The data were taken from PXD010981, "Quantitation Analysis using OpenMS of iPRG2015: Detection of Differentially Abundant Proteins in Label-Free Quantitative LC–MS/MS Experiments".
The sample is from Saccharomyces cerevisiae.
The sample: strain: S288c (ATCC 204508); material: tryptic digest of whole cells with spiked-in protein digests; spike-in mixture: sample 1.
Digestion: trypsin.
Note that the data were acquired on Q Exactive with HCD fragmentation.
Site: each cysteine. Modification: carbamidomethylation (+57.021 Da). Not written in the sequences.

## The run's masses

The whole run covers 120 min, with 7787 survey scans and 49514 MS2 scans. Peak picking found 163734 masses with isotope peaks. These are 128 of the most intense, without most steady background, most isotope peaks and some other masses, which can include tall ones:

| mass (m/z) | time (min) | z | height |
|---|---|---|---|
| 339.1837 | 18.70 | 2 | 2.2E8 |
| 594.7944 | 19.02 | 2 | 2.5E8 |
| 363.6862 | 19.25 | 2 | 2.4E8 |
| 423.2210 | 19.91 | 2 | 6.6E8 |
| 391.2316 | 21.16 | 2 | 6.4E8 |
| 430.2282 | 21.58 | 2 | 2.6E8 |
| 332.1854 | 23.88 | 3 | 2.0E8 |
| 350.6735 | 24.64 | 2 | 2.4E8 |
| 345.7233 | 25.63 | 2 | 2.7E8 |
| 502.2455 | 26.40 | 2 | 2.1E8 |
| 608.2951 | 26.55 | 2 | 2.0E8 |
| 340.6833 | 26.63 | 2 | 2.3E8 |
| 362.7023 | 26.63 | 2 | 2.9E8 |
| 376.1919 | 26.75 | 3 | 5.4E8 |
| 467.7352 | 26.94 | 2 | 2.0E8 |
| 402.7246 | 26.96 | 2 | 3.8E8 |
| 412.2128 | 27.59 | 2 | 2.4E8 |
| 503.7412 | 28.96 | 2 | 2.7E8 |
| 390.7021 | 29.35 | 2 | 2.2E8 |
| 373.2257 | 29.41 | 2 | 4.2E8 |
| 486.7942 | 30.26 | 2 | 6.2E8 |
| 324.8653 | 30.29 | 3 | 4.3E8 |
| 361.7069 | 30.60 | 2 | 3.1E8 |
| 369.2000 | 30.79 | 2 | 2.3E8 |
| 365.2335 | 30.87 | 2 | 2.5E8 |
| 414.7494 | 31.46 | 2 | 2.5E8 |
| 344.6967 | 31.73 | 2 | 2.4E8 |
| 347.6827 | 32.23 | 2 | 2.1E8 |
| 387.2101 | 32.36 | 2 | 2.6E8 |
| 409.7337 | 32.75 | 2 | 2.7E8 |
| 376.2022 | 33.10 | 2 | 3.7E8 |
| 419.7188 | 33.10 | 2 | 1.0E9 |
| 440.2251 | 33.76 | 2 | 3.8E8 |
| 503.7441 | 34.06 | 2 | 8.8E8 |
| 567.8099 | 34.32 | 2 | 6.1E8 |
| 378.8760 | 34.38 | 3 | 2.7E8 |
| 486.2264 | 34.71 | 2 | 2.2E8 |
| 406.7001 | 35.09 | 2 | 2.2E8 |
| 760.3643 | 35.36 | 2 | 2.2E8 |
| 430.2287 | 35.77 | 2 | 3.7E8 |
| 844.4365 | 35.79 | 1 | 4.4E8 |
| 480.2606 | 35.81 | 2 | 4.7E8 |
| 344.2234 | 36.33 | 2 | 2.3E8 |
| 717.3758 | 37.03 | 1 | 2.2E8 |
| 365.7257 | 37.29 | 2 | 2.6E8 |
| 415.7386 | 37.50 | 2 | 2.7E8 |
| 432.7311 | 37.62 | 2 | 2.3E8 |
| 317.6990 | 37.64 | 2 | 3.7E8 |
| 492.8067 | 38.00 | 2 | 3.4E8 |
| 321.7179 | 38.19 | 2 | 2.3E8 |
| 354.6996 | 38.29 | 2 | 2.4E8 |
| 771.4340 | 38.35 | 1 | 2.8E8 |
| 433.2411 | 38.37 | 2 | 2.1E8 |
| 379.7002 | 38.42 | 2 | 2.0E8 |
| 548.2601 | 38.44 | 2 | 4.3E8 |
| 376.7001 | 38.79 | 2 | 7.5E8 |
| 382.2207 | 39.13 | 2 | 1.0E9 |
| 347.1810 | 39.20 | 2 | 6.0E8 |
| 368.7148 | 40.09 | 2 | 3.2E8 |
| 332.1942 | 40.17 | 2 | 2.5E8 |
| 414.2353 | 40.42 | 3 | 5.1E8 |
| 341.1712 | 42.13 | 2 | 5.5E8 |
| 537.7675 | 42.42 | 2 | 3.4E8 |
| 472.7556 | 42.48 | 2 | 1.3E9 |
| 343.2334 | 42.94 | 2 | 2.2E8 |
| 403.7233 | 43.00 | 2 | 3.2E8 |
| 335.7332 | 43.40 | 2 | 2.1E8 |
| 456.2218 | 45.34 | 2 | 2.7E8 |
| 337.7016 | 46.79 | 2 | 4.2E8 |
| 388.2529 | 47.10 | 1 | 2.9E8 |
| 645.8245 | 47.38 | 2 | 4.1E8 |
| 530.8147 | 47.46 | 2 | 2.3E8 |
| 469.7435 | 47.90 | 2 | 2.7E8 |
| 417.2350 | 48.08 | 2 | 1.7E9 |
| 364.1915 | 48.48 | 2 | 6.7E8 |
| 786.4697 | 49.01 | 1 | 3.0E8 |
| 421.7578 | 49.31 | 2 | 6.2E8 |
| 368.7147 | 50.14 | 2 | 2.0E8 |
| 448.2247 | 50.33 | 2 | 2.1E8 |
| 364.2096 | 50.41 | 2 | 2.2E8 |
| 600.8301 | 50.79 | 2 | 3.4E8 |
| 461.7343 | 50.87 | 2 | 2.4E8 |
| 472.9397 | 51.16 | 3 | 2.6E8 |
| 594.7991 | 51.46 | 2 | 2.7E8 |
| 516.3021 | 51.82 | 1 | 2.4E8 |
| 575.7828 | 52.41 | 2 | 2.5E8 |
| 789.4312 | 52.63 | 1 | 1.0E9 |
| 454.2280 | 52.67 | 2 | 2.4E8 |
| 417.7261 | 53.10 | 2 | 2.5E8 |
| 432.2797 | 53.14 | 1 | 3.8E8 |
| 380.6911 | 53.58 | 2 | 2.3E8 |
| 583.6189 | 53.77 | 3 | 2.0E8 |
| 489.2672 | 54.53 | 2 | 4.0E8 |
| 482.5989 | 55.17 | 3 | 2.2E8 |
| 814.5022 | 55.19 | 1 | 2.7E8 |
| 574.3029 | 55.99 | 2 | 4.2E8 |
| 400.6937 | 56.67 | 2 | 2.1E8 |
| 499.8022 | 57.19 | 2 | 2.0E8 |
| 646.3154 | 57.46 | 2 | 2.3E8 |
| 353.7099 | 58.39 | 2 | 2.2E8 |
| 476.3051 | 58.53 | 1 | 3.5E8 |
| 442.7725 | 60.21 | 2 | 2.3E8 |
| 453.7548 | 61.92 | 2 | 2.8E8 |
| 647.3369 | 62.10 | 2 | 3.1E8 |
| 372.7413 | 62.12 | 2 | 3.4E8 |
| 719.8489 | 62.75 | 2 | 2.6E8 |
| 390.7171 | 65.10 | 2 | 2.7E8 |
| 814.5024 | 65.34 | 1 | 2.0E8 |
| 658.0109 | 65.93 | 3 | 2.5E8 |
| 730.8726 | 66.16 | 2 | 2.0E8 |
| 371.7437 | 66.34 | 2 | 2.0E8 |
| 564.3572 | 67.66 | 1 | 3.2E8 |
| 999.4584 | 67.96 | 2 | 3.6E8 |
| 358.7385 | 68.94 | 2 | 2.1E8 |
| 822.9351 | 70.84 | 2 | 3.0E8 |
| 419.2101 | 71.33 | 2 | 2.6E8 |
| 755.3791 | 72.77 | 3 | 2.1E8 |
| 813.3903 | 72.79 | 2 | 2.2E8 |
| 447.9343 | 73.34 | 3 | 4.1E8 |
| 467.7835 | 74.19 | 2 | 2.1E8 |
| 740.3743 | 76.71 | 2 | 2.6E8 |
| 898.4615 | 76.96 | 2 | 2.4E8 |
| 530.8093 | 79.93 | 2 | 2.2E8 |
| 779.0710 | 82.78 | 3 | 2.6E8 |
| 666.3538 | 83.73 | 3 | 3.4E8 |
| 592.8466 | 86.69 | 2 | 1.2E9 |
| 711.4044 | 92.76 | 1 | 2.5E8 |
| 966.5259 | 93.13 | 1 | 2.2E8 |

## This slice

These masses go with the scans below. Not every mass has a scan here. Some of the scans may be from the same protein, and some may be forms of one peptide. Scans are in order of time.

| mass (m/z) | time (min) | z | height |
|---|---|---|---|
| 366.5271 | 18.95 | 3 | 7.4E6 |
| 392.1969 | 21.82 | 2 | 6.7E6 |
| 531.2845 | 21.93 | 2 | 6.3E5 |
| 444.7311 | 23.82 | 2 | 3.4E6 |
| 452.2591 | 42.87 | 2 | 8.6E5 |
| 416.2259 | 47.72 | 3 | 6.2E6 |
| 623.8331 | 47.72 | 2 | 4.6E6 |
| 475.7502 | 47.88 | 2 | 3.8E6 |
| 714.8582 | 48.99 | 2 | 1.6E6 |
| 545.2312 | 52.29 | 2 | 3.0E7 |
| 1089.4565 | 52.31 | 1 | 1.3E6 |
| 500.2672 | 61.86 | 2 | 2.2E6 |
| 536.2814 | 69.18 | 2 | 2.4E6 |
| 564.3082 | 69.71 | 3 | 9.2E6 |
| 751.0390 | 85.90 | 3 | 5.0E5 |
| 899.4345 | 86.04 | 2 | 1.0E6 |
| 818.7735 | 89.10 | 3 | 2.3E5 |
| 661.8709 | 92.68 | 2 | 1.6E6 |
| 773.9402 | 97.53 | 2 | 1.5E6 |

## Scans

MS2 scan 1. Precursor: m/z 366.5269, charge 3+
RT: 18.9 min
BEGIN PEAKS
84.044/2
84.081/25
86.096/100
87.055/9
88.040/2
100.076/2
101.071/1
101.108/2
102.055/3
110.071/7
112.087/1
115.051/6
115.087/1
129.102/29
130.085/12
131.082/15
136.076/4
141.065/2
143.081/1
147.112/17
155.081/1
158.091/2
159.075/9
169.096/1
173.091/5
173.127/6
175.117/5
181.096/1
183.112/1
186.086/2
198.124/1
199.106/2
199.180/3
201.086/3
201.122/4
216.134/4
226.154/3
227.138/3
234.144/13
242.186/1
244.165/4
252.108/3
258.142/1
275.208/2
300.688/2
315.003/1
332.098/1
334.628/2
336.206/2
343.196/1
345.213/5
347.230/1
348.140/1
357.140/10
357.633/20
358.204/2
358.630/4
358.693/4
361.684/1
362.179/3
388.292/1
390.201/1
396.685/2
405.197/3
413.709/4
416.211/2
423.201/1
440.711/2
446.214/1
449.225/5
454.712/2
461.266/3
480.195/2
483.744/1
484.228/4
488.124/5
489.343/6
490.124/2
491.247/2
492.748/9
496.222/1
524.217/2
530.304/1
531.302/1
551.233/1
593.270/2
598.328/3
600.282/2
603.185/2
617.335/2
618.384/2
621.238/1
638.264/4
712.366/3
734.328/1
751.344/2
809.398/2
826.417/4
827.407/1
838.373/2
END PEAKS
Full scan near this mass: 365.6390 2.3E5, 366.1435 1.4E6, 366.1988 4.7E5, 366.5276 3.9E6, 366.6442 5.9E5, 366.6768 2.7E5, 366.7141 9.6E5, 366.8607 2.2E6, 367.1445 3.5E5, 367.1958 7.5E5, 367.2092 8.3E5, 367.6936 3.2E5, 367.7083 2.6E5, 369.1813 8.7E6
Best hit: ISANNHNISK, 99%
Assignments: imm(K-17) = 84.081, imm(L/I) = 86.096, imm(N) = 87.055, imm(K) = 101.108, imm(H) = 110.071, y1-18 = 129.102, y1-17 = 130.085, SA-28 internal = 131.082, SA-18 internal = 141.065, y1 = 147.112, AN-28 internal = 158.091, SA internal = 159.075, a2 = 173.127, b2-18 = 183.112, AN internal = 186.086, b2 = 201.122, y2-18 = 216.134, y2 = 234.144, a3 = 244.165, NH internal = 252.108, y3 = 347.230, y7-17^2 = 405.197, y7^2 = 413.709, y8-17^2 = 440.711, y8^2 = 449.225, y4 = 461.266, NNHN internal = 480.195, y9-18^2 = 483.744, y9-17^2 = 484.228, y9^2 = 492.748, y5 = 598.328, y6 = 712.366, b7-17 = 734.328, b7 = 751.344, y7-17 = 809.398, y7 = 826.417

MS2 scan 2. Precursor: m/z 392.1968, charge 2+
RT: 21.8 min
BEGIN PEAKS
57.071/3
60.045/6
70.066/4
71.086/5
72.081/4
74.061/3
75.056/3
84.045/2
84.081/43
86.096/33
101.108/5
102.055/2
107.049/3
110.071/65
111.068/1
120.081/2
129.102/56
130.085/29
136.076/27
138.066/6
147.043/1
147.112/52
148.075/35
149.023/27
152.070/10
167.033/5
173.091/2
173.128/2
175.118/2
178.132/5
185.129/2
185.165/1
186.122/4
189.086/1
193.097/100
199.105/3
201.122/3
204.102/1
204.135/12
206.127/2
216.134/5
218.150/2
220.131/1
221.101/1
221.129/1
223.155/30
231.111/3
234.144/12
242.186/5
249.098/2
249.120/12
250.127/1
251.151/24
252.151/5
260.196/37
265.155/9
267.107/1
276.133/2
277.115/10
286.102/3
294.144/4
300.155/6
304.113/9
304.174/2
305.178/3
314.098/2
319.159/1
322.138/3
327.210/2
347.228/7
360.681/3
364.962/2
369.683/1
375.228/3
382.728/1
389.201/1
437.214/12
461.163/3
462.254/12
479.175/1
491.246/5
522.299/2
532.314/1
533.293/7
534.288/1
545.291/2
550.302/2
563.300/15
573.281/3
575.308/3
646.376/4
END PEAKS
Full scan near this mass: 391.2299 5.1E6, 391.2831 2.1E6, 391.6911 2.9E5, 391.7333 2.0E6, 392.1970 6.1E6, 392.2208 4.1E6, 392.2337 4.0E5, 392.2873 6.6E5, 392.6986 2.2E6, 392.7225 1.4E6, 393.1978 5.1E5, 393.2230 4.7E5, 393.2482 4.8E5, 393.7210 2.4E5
Best hit: no confident match

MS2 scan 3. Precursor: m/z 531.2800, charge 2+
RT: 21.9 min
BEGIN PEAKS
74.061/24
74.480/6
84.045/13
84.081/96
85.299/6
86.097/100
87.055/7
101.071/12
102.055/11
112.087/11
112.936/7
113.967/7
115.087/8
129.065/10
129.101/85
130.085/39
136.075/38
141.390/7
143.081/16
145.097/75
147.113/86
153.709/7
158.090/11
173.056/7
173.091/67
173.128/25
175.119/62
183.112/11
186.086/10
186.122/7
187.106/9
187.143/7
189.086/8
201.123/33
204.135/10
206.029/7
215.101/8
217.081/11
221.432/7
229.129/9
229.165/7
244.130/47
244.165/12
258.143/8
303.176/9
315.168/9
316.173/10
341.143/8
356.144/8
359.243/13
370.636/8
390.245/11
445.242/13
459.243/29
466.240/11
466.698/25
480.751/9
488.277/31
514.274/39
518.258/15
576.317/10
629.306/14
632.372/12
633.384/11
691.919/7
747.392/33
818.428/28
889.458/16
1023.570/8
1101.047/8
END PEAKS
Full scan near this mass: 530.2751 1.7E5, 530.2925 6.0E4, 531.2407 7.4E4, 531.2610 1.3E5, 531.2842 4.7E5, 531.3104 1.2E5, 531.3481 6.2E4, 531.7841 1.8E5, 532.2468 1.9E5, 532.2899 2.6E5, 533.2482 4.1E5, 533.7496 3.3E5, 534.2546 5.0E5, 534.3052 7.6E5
Best hit: TAAADIESRK, 99%
Assignments: a1 = 74.061, imm(E-18) = 84.045, imm(K-17) = 84.081, imm(L/I) = 86.097, imm(E) = 102.055, imm(R-17) = 112.087, y1-18 = 129.101, y1-17 = 130.085, a2 = 145.097, y1 = 147.113, b2 = 173.091, b3 = 244.130, b4 = 315.168, y3 = 390.245, y8^2 = 445.242, y9^2 = 480.751, y5 = 632.372, y6 = 747.392, y7 = 818.428, y8 = 889.458

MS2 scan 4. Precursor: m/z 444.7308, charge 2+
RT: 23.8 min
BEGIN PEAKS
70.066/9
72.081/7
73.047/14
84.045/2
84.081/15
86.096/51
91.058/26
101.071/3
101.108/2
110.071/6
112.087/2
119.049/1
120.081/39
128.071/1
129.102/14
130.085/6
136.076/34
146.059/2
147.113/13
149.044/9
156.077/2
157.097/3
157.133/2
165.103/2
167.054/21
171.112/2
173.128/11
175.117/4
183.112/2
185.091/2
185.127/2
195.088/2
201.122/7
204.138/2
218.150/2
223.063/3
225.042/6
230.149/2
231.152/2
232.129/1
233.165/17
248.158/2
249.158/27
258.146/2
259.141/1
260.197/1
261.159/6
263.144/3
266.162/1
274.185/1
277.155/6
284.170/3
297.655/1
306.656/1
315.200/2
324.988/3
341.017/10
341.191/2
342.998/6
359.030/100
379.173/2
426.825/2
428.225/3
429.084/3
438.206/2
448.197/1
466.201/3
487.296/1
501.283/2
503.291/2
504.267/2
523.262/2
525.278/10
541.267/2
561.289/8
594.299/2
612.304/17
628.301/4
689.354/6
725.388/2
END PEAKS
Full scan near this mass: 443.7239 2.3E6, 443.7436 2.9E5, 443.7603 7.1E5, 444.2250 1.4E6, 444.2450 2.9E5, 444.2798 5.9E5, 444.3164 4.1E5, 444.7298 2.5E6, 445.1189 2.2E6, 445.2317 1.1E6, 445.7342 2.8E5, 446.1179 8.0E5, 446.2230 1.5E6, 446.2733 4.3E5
Best hit: no reliable match

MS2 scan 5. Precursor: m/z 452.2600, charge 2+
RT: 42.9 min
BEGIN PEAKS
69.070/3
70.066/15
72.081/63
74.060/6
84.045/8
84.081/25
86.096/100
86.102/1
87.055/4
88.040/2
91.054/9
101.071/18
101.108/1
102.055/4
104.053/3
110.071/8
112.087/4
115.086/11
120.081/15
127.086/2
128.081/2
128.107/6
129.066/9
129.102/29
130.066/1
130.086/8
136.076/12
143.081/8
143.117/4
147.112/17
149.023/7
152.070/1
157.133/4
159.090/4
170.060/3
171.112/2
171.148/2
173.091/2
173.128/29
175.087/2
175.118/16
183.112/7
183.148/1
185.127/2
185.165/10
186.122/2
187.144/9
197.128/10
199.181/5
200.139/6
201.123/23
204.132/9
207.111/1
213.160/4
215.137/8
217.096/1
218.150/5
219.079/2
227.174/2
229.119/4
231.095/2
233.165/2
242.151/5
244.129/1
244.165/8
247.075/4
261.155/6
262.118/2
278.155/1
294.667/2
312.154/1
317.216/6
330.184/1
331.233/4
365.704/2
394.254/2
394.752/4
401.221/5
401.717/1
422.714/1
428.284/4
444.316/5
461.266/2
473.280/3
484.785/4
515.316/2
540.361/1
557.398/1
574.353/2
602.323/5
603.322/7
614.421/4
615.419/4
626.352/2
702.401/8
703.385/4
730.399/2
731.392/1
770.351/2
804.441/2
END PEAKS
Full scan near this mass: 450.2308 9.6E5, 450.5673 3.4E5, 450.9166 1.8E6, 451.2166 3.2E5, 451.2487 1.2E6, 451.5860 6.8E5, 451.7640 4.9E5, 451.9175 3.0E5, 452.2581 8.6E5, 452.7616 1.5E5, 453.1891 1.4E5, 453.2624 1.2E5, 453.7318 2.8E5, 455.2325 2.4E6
Best hit: VTELSLNK, 99%
Assignments: imm(V) = 72.081, imm(T) = 74.060, imm(E-18) = 84.045, imm(K-17) = 84.081, imm(L/I) = 86.096, imm(N) = 87.055, imm(K) = 101.108, imm(E) = 102.055, y1-18 = 129.102, y1-17 = 130.086, y1 = 147.112, a2 = 173.128, b2-18 = 183.112, b2 = 201.123, y2-17 = 244.129, y2 = 261.155, b3-18 = 312.154, y4 = 461.266, y5 = 574.353, y6 = 703.385, y7 = 804.441

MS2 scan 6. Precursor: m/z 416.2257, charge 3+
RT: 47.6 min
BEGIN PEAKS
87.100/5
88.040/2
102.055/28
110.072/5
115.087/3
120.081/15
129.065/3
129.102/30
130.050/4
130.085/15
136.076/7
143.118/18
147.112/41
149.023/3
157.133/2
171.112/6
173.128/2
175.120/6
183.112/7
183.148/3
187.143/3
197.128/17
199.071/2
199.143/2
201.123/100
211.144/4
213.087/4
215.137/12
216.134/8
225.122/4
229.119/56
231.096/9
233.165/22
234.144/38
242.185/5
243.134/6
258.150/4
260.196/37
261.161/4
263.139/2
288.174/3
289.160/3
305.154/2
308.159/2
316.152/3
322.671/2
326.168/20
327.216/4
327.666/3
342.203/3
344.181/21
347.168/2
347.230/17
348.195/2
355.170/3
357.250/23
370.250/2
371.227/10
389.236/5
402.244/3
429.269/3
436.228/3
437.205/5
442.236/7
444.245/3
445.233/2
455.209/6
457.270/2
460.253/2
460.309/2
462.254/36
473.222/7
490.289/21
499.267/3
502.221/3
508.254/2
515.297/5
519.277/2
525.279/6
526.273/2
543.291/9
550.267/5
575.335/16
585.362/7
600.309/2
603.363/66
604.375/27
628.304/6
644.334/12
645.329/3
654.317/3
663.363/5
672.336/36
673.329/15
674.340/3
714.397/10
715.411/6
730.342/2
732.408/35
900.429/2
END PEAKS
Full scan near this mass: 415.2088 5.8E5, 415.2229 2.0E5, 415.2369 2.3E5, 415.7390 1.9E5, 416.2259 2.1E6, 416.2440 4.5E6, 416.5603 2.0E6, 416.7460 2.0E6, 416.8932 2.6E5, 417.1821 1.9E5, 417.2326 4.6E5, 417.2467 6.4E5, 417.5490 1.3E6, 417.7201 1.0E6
Best hit: GLRDTEIDLSK, 99%
Assignments: imm(D) = 88.040, imm(E) = 102.055, y1-18 = 129.102, y1-17 = 130.085, a2 = 143.118, y1 = 147.112, b2 = 171.112, y2-18 = 216.134, y2 = 234.144, b5-18^2 = 263.139, y5^2 = 288.174, DLS internal = 316.152, b3 = 327.216, b6-18^2 = 327.666, y6-17^2 = 344.181, y3 = 347.230, b4 = 442.236, y4-18 = 444.245, y4-17 = 445.233, y4 = 462.254, RDTE internal = 502.221, a5 = 515.297, b5-18 = 525.279, b5 = 543.291, y5 = 575.335, a6 = 644.334, b6-18 = 654.317, b6 = 672.336, b8 = 900.429
Apparently also in the isolation window: VELTEIK, 2+, precursor 416.24. Ions: b2 = 229.119, y2 = 260.196, b3 = 342.203, y3 = 389.236, y4 = 490.289, y6 = 732.408

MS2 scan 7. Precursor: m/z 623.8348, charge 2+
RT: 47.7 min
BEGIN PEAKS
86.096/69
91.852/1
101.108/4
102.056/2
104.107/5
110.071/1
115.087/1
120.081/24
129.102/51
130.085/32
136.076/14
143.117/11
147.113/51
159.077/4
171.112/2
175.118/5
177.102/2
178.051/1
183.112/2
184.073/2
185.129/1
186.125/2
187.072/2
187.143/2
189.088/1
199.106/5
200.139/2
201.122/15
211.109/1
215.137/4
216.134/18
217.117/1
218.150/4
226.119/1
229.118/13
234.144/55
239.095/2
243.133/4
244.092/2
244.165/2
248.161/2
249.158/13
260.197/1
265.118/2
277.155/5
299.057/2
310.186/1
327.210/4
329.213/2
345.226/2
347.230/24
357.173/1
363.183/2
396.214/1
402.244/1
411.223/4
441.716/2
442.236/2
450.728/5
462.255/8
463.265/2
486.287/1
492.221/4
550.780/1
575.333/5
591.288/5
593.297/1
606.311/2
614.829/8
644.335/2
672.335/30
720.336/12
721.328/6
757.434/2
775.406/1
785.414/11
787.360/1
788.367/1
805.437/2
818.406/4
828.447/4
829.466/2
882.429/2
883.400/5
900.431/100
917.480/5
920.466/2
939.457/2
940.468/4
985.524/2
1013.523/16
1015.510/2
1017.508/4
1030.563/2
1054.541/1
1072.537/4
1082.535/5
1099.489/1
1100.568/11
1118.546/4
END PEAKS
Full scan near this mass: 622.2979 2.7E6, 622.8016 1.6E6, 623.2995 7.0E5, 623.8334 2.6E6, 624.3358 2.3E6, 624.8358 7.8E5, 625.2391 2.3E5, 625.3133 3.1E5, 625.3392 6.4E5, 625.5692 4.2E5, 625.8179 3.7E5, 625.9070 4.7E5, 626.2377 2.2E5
The same neutral mass as scan 6, in a different charge state and at about the same time. Recurring here: that scan's b4, b6, b8, y1, y2, y3, y4 and y5.
Best hit: GLRDTEIDLSK, 99%
Assignments: imm(L/I) = 86.096, imm(K) = 101.108, imm(E) = 102.056, y1-18 = 129.102, y1-17 = 130.085, a2 = 143.117, y1 = 147.113, b2 = 171.112, LS-18 internal = 183.112, LS internal = 201.122, EI-28 internal = 215.137, y2-18 = 216.134, y2-17 = 217.117, ID internal = 229.118, y2 = 234.144, EI internal = 243.133, b3-17 = 310.186, b3 = 327.210, y3-18 = 329.213, y3 = 347.230, b8-18^2 = 441.716, b4 = 442.236, b8^2 = 450.728, y4 = 462.255, b10^2 = 550.780, y5 = 575.333, precursor-18^2 = 614.829, a6 = 644.335, b6 = 672.335, b7 = 785.414, y7 = 805.437, b8-18 = 882.429, b8-17 = 883.400, b8 = 900.431, y8 = 920.466, a9 = 985.524, b9 = 1013.523, b10-18 = 1082.535, b10 = 1100.568

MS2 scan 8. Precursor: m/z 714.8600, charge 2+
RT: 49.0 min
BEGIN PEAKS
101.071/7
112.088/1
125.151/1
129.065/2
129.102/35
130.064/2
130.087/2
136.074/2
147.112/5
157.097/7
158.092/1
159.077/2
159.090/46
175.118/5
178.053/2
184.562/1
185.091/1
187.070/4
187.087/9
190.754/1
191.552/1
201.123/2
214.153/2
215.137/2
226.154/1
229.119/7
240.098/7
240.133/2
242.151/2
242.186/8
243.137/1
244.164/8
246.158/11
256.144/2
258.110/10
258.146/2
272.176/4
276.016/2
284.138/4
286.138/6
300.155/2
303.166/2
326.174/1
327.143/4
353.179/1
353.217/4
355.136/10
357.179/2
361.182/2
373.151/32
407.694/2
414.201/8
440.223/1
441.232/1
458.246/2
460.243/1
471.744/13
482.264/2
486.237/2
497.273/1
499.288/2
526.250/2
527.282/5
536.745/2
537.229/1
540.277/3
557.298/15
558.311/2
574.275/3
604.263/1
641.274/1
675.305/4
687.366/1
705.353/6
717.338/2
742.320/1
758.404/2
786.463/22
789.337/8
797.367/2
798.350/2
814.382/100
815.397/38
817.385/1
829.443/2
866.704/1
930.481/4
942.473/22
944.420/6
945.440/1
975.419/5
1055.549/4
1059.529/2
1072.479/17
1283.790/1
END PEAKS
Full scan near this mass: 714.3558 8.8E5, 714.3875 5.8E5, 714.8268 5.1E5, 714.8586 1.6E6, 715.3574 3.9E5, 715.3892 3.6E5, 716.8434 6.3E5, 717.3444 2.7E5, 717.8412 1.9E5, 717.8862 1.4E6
Best hit: no confident match

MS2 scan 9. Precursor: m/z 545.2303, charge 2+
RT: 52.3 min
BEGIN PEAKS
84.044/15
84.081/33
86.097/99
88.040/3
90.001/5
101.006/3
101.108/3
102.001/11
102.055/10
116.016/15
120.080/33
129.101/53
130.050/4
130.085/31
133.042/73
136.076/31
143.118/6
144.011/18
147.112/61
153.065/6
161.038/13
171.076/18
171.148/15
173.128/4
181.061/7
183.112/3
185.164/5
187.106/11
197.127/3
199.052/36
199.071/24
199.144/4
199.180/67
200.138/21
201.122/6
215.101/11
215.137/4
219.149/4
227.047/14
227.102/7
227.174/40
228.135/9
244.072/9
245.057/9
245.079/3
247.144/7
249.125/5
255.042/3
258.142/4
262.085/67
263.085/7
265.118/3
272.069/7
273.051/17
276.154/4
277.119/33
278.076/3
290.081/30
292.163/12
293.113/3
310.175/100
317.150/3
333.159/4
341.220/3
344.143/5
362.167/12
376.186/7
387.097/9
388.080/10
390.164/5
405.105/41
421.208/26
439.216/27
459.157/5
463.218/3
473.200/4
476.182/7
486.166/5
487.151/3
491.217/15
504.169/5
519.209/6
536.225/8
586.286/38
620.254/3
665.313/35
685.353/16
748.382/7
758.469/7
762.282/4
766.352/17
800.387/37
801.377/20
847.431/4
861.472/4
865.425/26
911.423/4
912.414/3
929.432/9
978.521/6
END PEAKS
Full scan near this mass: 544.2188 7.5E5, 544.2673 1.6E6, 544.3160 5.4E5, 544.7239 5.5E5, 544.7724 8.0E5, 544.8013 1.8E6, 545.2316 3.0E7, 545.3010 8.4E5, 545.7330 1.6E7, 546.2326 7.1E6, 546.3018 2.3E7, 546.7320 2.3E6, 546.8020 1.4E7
Best hit: CEDVFEYK, 99%
Assignments: imm(E-18) = 84.044, imm(K-17) = 84.081, imm(D) = 88.040, imm(K) = 101.108, imm(E) = 102.055, imm(F) = 120.080, y1-18 = 129.101, y1-17 = 130.085, a1 = 133.042, imm(Y) = 136.076, y1 = 147.112, DV-28 internal = 187.106, DV internal = 215.101, VF-28 internal = 219.149, VF internal = 247.144, FE-28 internal = 249.125, a2 = 262.085, EY-28 internal = 265.118, b2-18 = 272.069, FE internal = 277.119, b2 = 290.081, y2-18 = 292.163, EY internal = 293.113, y2 = 310.175, EDV internal = 344.143, DVF internal = 362.167, VFE internal = 376.186, b3-18 = 387.097, b3 = 405.105, y3-18 = 421.208, y3 = 439.216, a4 = 476.182, b4-18 = 486.166, b4 = 504.169, precursor-18^2 = 536.225, y4 = 586.286, y5 = 685.353, b6-18 = 762.282, y6 = 800.387, y7 = 929.432

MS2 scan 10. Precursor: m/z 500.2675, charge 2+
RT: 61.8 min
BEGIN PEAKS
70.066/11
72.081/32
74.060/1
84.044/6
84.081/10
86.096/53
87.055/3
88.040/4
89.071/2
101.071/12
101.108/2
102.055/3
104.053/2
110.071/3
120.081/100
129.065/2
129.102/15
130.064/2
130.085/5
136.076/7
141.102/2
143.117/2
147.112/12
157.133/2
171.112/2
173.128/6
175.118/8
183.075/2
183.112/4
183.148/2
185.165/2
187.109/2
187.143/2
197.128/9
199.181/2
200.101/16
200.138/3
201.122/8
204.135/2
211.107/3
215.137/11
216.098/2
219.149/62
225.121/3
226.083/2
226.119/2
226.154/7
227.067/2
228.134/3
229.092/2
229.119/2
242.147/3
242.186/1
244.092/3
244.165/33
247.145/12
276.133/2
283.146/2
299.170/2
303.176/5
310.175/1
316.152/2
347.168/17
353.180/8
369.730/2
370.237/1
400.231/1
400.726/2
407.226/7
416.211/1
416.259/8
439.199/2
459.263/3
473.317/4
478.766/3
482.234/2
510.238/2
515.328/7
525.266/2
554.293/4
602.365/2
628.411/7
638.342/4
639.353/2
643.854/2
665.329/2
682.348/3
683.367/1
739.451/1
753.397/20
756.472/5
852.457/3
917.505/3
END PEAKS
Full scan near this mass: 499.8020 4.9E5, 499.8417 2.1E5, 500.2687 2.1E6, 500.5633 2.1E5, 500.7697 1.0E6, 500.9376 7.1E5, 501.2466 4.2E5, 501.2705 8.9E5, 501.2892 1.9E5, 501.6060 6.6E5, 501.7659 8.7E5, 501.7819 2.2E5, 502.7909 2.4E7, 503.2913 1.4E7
Best hit: FVAQFYPK, 99%
Assignments: imm(P) = 70.066, imm(V) = 72.081, imm(Q-17) = 84.044, imm(K-17) = 84.081, imm(Q) = 101.071, imm(K) = 101.108, imm(F) = 120.081, y1-18 = 129.102, y1-17 = 130.085, imm(Y) = 136.076, VA-28 internal = 143.117, y1 = 147.112, VA internal = 171.112, AQ internal = 200.101, a2 = 219.149, y2-18 = 226.154, y2 = 244.165, b2 = 247.145, QF internal = 276.133, VAQ internal = 299.170, AQF internal = 347.168, y3 = 407.226, y4 = 554.293, y5-17 = 665.329, y5 = 682.348, y6 = 753.397, y7 = 852.457

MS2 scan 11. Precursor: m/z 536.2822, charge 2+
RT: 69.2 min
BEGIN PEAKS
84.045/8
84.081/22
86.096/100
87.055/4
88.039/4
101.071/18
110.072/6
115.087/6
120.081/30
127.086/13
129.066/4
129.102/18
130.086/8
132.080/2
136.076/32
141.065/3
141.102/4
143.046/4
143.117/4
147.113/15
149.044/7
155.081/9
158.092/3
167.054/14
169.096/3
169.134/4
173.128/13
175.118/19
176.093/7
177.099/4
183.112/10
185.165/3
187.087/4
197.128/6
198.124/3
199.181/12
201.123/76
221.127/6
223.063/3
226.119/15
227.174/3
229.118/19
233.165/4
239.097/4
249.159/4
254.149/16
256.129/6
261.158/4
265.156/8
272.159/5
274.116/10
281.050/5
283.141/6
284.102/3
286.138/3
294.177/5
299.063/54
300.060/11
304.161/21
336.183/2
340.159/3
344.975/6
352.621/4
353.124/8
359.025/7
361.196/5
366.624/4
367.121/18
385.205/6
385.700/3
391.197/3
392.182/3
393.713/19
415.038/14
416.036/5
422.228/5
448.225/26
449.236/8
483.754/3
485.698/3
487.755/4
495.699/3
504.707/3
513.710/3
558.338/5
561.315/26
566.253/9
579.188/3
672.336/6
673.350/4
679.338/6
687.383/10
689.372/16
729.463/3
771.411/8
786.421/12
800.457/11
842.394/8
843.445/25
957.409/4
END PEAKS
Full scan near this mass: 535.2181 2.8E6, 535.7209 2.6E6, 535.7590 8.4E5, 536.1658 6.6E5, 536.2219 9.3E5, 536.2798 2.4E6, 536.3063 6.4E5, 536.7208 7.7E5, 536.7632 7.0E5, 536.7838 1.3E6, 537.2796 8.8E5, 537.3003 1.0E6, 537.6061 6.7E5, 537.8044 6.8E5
Best hit: DLGPQISWR, 99%
Assignments: imm(Q-17) = 84.045, imm(L/I) = 86.096, a1 = 88.039, imm(Q) = 101.071, y1-17 = 158.092, y1 = 175.118, a2 = 201.123, b2 = 229.118, y4-18^2 = 272.159, GPQ internal = 283.141, b3 = 286.138, y5-18^2 = 336.183, y2 = 361.196, y6-17^2 = 385.205, y6^2 = 393.713, y7^2 = 422.228, y3 = 448.225, y4 = 561.315, y5-17 = 672.336, y5 = 689.372, y6 = 786.421, y7 = 843.445

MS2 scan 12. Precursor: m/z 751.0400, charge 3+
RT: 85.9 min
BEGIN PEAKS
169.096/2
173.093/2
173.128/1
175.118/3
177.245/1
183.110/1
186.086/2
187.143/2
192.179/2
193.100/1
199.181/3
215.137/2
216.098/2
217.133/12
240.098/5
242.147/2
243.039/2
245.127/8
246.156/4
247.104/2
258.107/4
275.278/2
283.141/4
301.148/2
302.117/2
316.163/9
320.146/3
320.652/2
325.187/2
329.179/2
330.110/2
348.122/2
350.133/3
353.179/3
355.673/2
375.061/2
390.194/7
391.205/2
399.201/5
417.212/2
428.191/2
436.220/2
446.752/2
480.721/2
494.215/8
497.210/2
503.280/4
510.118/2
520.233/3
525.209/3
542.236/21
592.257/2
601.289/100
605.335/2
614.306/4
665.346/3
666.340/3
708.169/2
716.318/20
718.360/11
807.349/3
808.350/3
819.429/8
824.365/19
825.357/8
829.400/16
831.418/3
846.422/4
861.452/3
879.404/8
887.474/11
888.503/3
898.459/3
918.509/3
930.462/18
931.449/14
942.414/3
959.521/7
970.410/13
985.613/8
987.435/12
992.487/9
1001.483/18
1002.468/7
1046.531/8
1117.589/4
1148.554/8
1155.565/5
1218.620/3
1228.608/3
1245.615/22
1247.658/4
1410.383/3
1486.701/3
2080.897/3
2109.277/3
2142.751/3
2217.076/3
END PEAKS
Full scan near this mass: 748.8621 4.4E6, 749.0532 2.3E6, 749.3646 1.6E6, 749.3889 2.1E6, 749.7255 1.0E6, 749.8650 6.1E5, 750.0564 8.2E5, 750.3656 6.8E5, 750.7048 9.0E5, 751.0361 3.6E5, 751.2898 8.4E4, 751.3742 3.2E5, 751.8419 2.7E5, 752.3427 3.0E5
Best hit: no reliable match

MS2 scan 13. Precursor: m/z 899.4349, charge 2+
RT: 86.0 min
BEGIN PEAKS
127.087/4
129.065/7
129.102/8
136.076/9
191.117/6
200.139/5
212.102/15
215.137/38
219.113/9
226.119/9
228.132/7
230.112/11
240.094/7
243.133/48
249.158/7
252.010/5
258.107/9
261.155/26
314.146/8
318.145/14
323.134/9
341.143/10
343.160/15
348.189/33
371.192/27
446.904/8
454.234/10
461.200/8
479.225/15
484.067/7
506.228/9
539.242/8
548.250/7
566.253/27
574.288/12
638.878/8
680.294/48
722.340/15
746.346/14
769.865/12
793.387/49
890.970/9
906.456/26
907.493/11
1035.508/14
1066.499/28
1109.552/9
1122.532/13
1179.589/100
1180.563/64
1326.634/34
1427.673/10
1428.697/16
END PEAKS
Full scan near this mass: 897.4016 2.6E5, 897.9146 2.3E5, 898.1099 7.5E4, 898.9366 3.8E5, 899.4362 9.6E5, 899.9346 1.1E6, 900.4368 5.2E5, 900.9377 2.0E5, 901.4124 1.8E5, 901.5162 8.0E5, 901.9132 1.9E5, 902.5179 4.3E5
Best hit: LEQTFGSELLNSMSNK, 99%
Assignments: y1-18 = 129.102, LN-28 internal = 200.139, QT-18 internal = 212.102, a2 = 215.137, LN internal = 228.132, QT internal = 230.112, b2 = 243.133, EQ internal = 258.107, y2 = 261.155, y3 = 348.189, b3 = 371.192, b4-18 = 454.234, y4 = 479.225, y5-18 = 548.250, y5 = 566.253, y6 = 680.294, b7-17 = 746.346, y14-17^2 = 769.865, y7 = 793.387, y8 = 906.456, y9 = 1035.508, y10 = 1122.532, y11 = 1179.589, y12 = 1326.634, y13 = 1427.673

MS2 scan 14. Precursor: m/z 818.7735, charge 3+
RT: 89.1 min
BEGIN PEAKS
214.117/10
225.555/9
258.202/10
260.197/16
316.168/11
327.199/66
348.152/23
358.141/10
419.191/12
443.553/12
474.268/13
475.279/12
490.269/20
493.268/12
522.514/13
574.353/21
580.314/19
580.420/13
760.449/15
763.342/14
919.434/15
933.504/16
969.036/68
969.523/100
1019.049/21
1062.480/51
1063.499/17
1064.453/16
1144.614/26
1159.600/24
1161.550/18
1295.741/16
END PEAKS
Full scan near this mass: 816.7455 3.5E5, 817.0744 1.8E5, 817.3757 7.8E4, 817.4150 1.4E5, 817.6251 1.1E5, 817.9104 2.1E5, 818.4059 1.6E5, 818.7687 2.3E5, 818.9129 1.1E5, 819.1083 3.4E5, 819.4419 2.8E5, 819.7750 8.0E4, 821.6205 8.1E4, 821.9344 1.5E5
Best hit: APSYVPNRVPLTPEMIDSQVLK, 90%
Assignments: y2 = 260.197, PSY internal = 348.152, PEM internal = 358.141, b4 = 419.191, y5 = 574.353, y8 = 933.504, y17^2 = 969.036, y10 = 1159.600

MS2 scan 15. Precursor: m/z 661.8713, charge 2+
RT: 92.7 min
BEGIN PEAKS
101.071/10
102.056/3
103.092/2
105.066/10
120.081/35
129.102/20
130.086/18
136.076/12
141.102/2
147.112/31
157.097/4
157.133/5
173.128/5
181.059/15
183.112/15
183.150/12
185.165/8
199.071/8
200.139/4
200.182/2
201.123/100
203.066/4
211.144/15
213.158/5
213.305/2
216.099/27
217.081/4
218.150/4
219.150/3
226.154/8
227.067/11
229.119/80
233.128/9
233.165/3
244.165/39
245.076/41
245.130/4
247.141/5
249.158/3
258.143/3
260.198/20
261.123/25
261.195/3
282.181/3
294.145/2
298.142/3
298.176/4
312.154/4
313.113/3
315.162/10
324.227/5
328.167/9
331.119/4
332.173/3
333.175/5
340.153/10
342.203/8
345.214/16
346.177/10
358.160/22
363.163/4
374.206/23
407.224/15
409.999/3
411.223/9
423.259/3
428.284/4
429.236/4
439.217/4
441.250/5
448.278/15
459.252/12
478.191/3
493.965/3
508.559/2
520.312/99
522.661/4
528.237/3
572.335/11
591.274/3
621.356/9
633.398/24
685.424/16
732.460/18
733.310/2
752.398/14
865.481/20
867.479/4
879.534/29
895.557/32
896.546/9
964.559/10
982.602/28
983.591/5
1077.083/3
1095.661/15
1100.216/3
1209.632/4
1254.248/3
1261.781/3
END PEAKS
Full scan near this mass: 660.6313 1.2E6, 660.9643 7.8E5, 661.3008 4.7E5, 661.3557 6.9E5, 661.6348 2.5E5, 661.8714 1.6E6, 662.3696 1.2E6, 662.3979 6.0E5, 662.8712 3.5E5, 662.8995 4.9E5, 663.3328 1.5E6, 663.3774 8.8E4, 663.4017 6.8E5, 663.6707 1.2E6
Best hit: LDSQFVLPYLK, 99%
Assignments: imm(Q) = 101.071, imm(F) = 120.081, y1-18 = 129.102, y1-17 = 130.086, imm(Y) = 136.076, y1 = 147.112, a2 = 201.123, b2 = 229.119, y2 = 260.198, b3-18 = 298.142, SQF internal = 363.163, LPY internal = 374.206, y3 = 423.259, DSQF internal = 478.191, y4 = 520.312, b5 = 591.274, y5 = 633.398, y6 = 732.460, y7 = 879.534, y10 = 1209.632

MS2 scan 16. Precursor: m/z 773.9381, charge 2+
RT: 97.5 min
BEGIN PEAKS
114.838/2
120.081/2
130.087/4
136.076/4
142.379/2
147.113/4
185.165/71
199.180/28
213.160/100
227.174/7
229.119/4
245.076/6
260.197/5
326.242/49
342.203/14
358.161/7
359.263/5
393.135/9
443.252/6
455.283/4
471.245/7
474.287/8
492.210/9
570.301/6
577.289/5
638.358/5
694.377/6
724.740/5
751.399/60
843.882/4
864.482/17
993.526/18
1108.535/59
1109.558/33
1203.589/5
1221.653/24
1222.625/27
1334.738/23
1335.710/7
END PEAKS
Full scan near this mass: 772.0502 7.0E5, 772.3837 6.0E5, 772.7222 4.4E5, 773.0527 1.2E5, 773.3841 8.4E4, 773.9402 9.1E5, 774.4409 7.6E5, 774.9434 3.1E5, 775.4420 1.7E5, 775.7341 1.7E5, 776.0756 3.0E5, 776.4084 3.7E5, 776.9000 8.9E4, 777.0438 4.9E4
Best hit: VILIDEIGGYDVIK, 99%
Assignments: y1-17 = 130.087, imm(Y) = 136.076, y1 = 147.113, a2 = 185.165, IL-28 internal = 199.180, b2 = 213.160, IL internal = 227.174, ID internal = 229.119, DE internal = 245.076, y2 = 260.197, b3 = 326.242, LID internal = 342.203, IDE internal = 358.161, y3 = 359.263, ILID internal = 455.283, LIDE internal = 471.245, y4 = 474.287, y6 = 694.377, y7 = 751.399, y8 = 864.482, y9 = 993.526, y10 = 1108.535, y11 = 1221.653, y12 = 1334.738

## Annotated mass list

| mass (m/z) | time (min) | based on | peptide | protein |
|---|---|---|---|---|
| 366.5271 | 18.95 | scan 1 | ISANNHNISK | TSC13 |
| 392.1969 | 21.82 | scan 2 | unknown | - |
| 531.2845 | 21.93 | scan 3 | TAAADIESRK | ZTA1 |
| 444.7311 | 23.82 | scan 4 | unknown | - |
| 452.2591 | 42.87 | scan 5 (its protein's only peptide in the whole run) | VTELSLNK | SIP2 (rests on one peptide) |
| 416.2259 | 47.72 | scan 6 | GLRDTEIDLSK | TSC13 |
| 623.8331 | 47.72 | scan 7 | GLRDTEIDLSK | TSC13 |
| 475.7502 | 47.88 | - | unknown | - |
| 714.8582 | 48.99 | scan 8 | unknown | - |
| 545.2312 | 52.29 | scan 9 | CEDVFEYK | OLA1 |
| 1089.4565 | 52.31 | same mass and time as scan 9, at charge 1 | CEDVFEYK | OLA1 |
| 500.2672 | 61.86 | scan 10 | FVAQFYPK | BUD23 |
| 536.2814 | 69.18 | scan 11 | DLGPQISWR | TSC13 |
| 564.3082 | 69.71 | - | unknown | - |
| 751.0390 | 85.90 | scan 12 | unknown | - |
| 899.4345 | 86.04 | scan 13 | LEQTFGSELLNSMSNK | SAM37 |
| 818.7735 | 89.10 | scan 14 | APSYVPNRVPLTPEMIDSQVLK | KIN2 |
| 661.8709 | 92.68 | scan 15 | LDSQFVLPYLK | NUP157 |
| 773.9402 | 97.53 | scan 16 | VILIDEIGGYDVIK | ZTA1 |

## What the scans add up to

- Scans 1, 6, 7 and 11: 3 peptides of Very-long-chain enoyl-CoA reductase (TSC13, Q99190). These scans cover residues 11-21, 32-41 and 77-85 of its 310 residues.
- Scans 3 and 16: 2 peptides of Probable quinone oxidoreductase (ZTA1, P38230). These scans cover residues 11-24 and 314-323 of its 334 residues.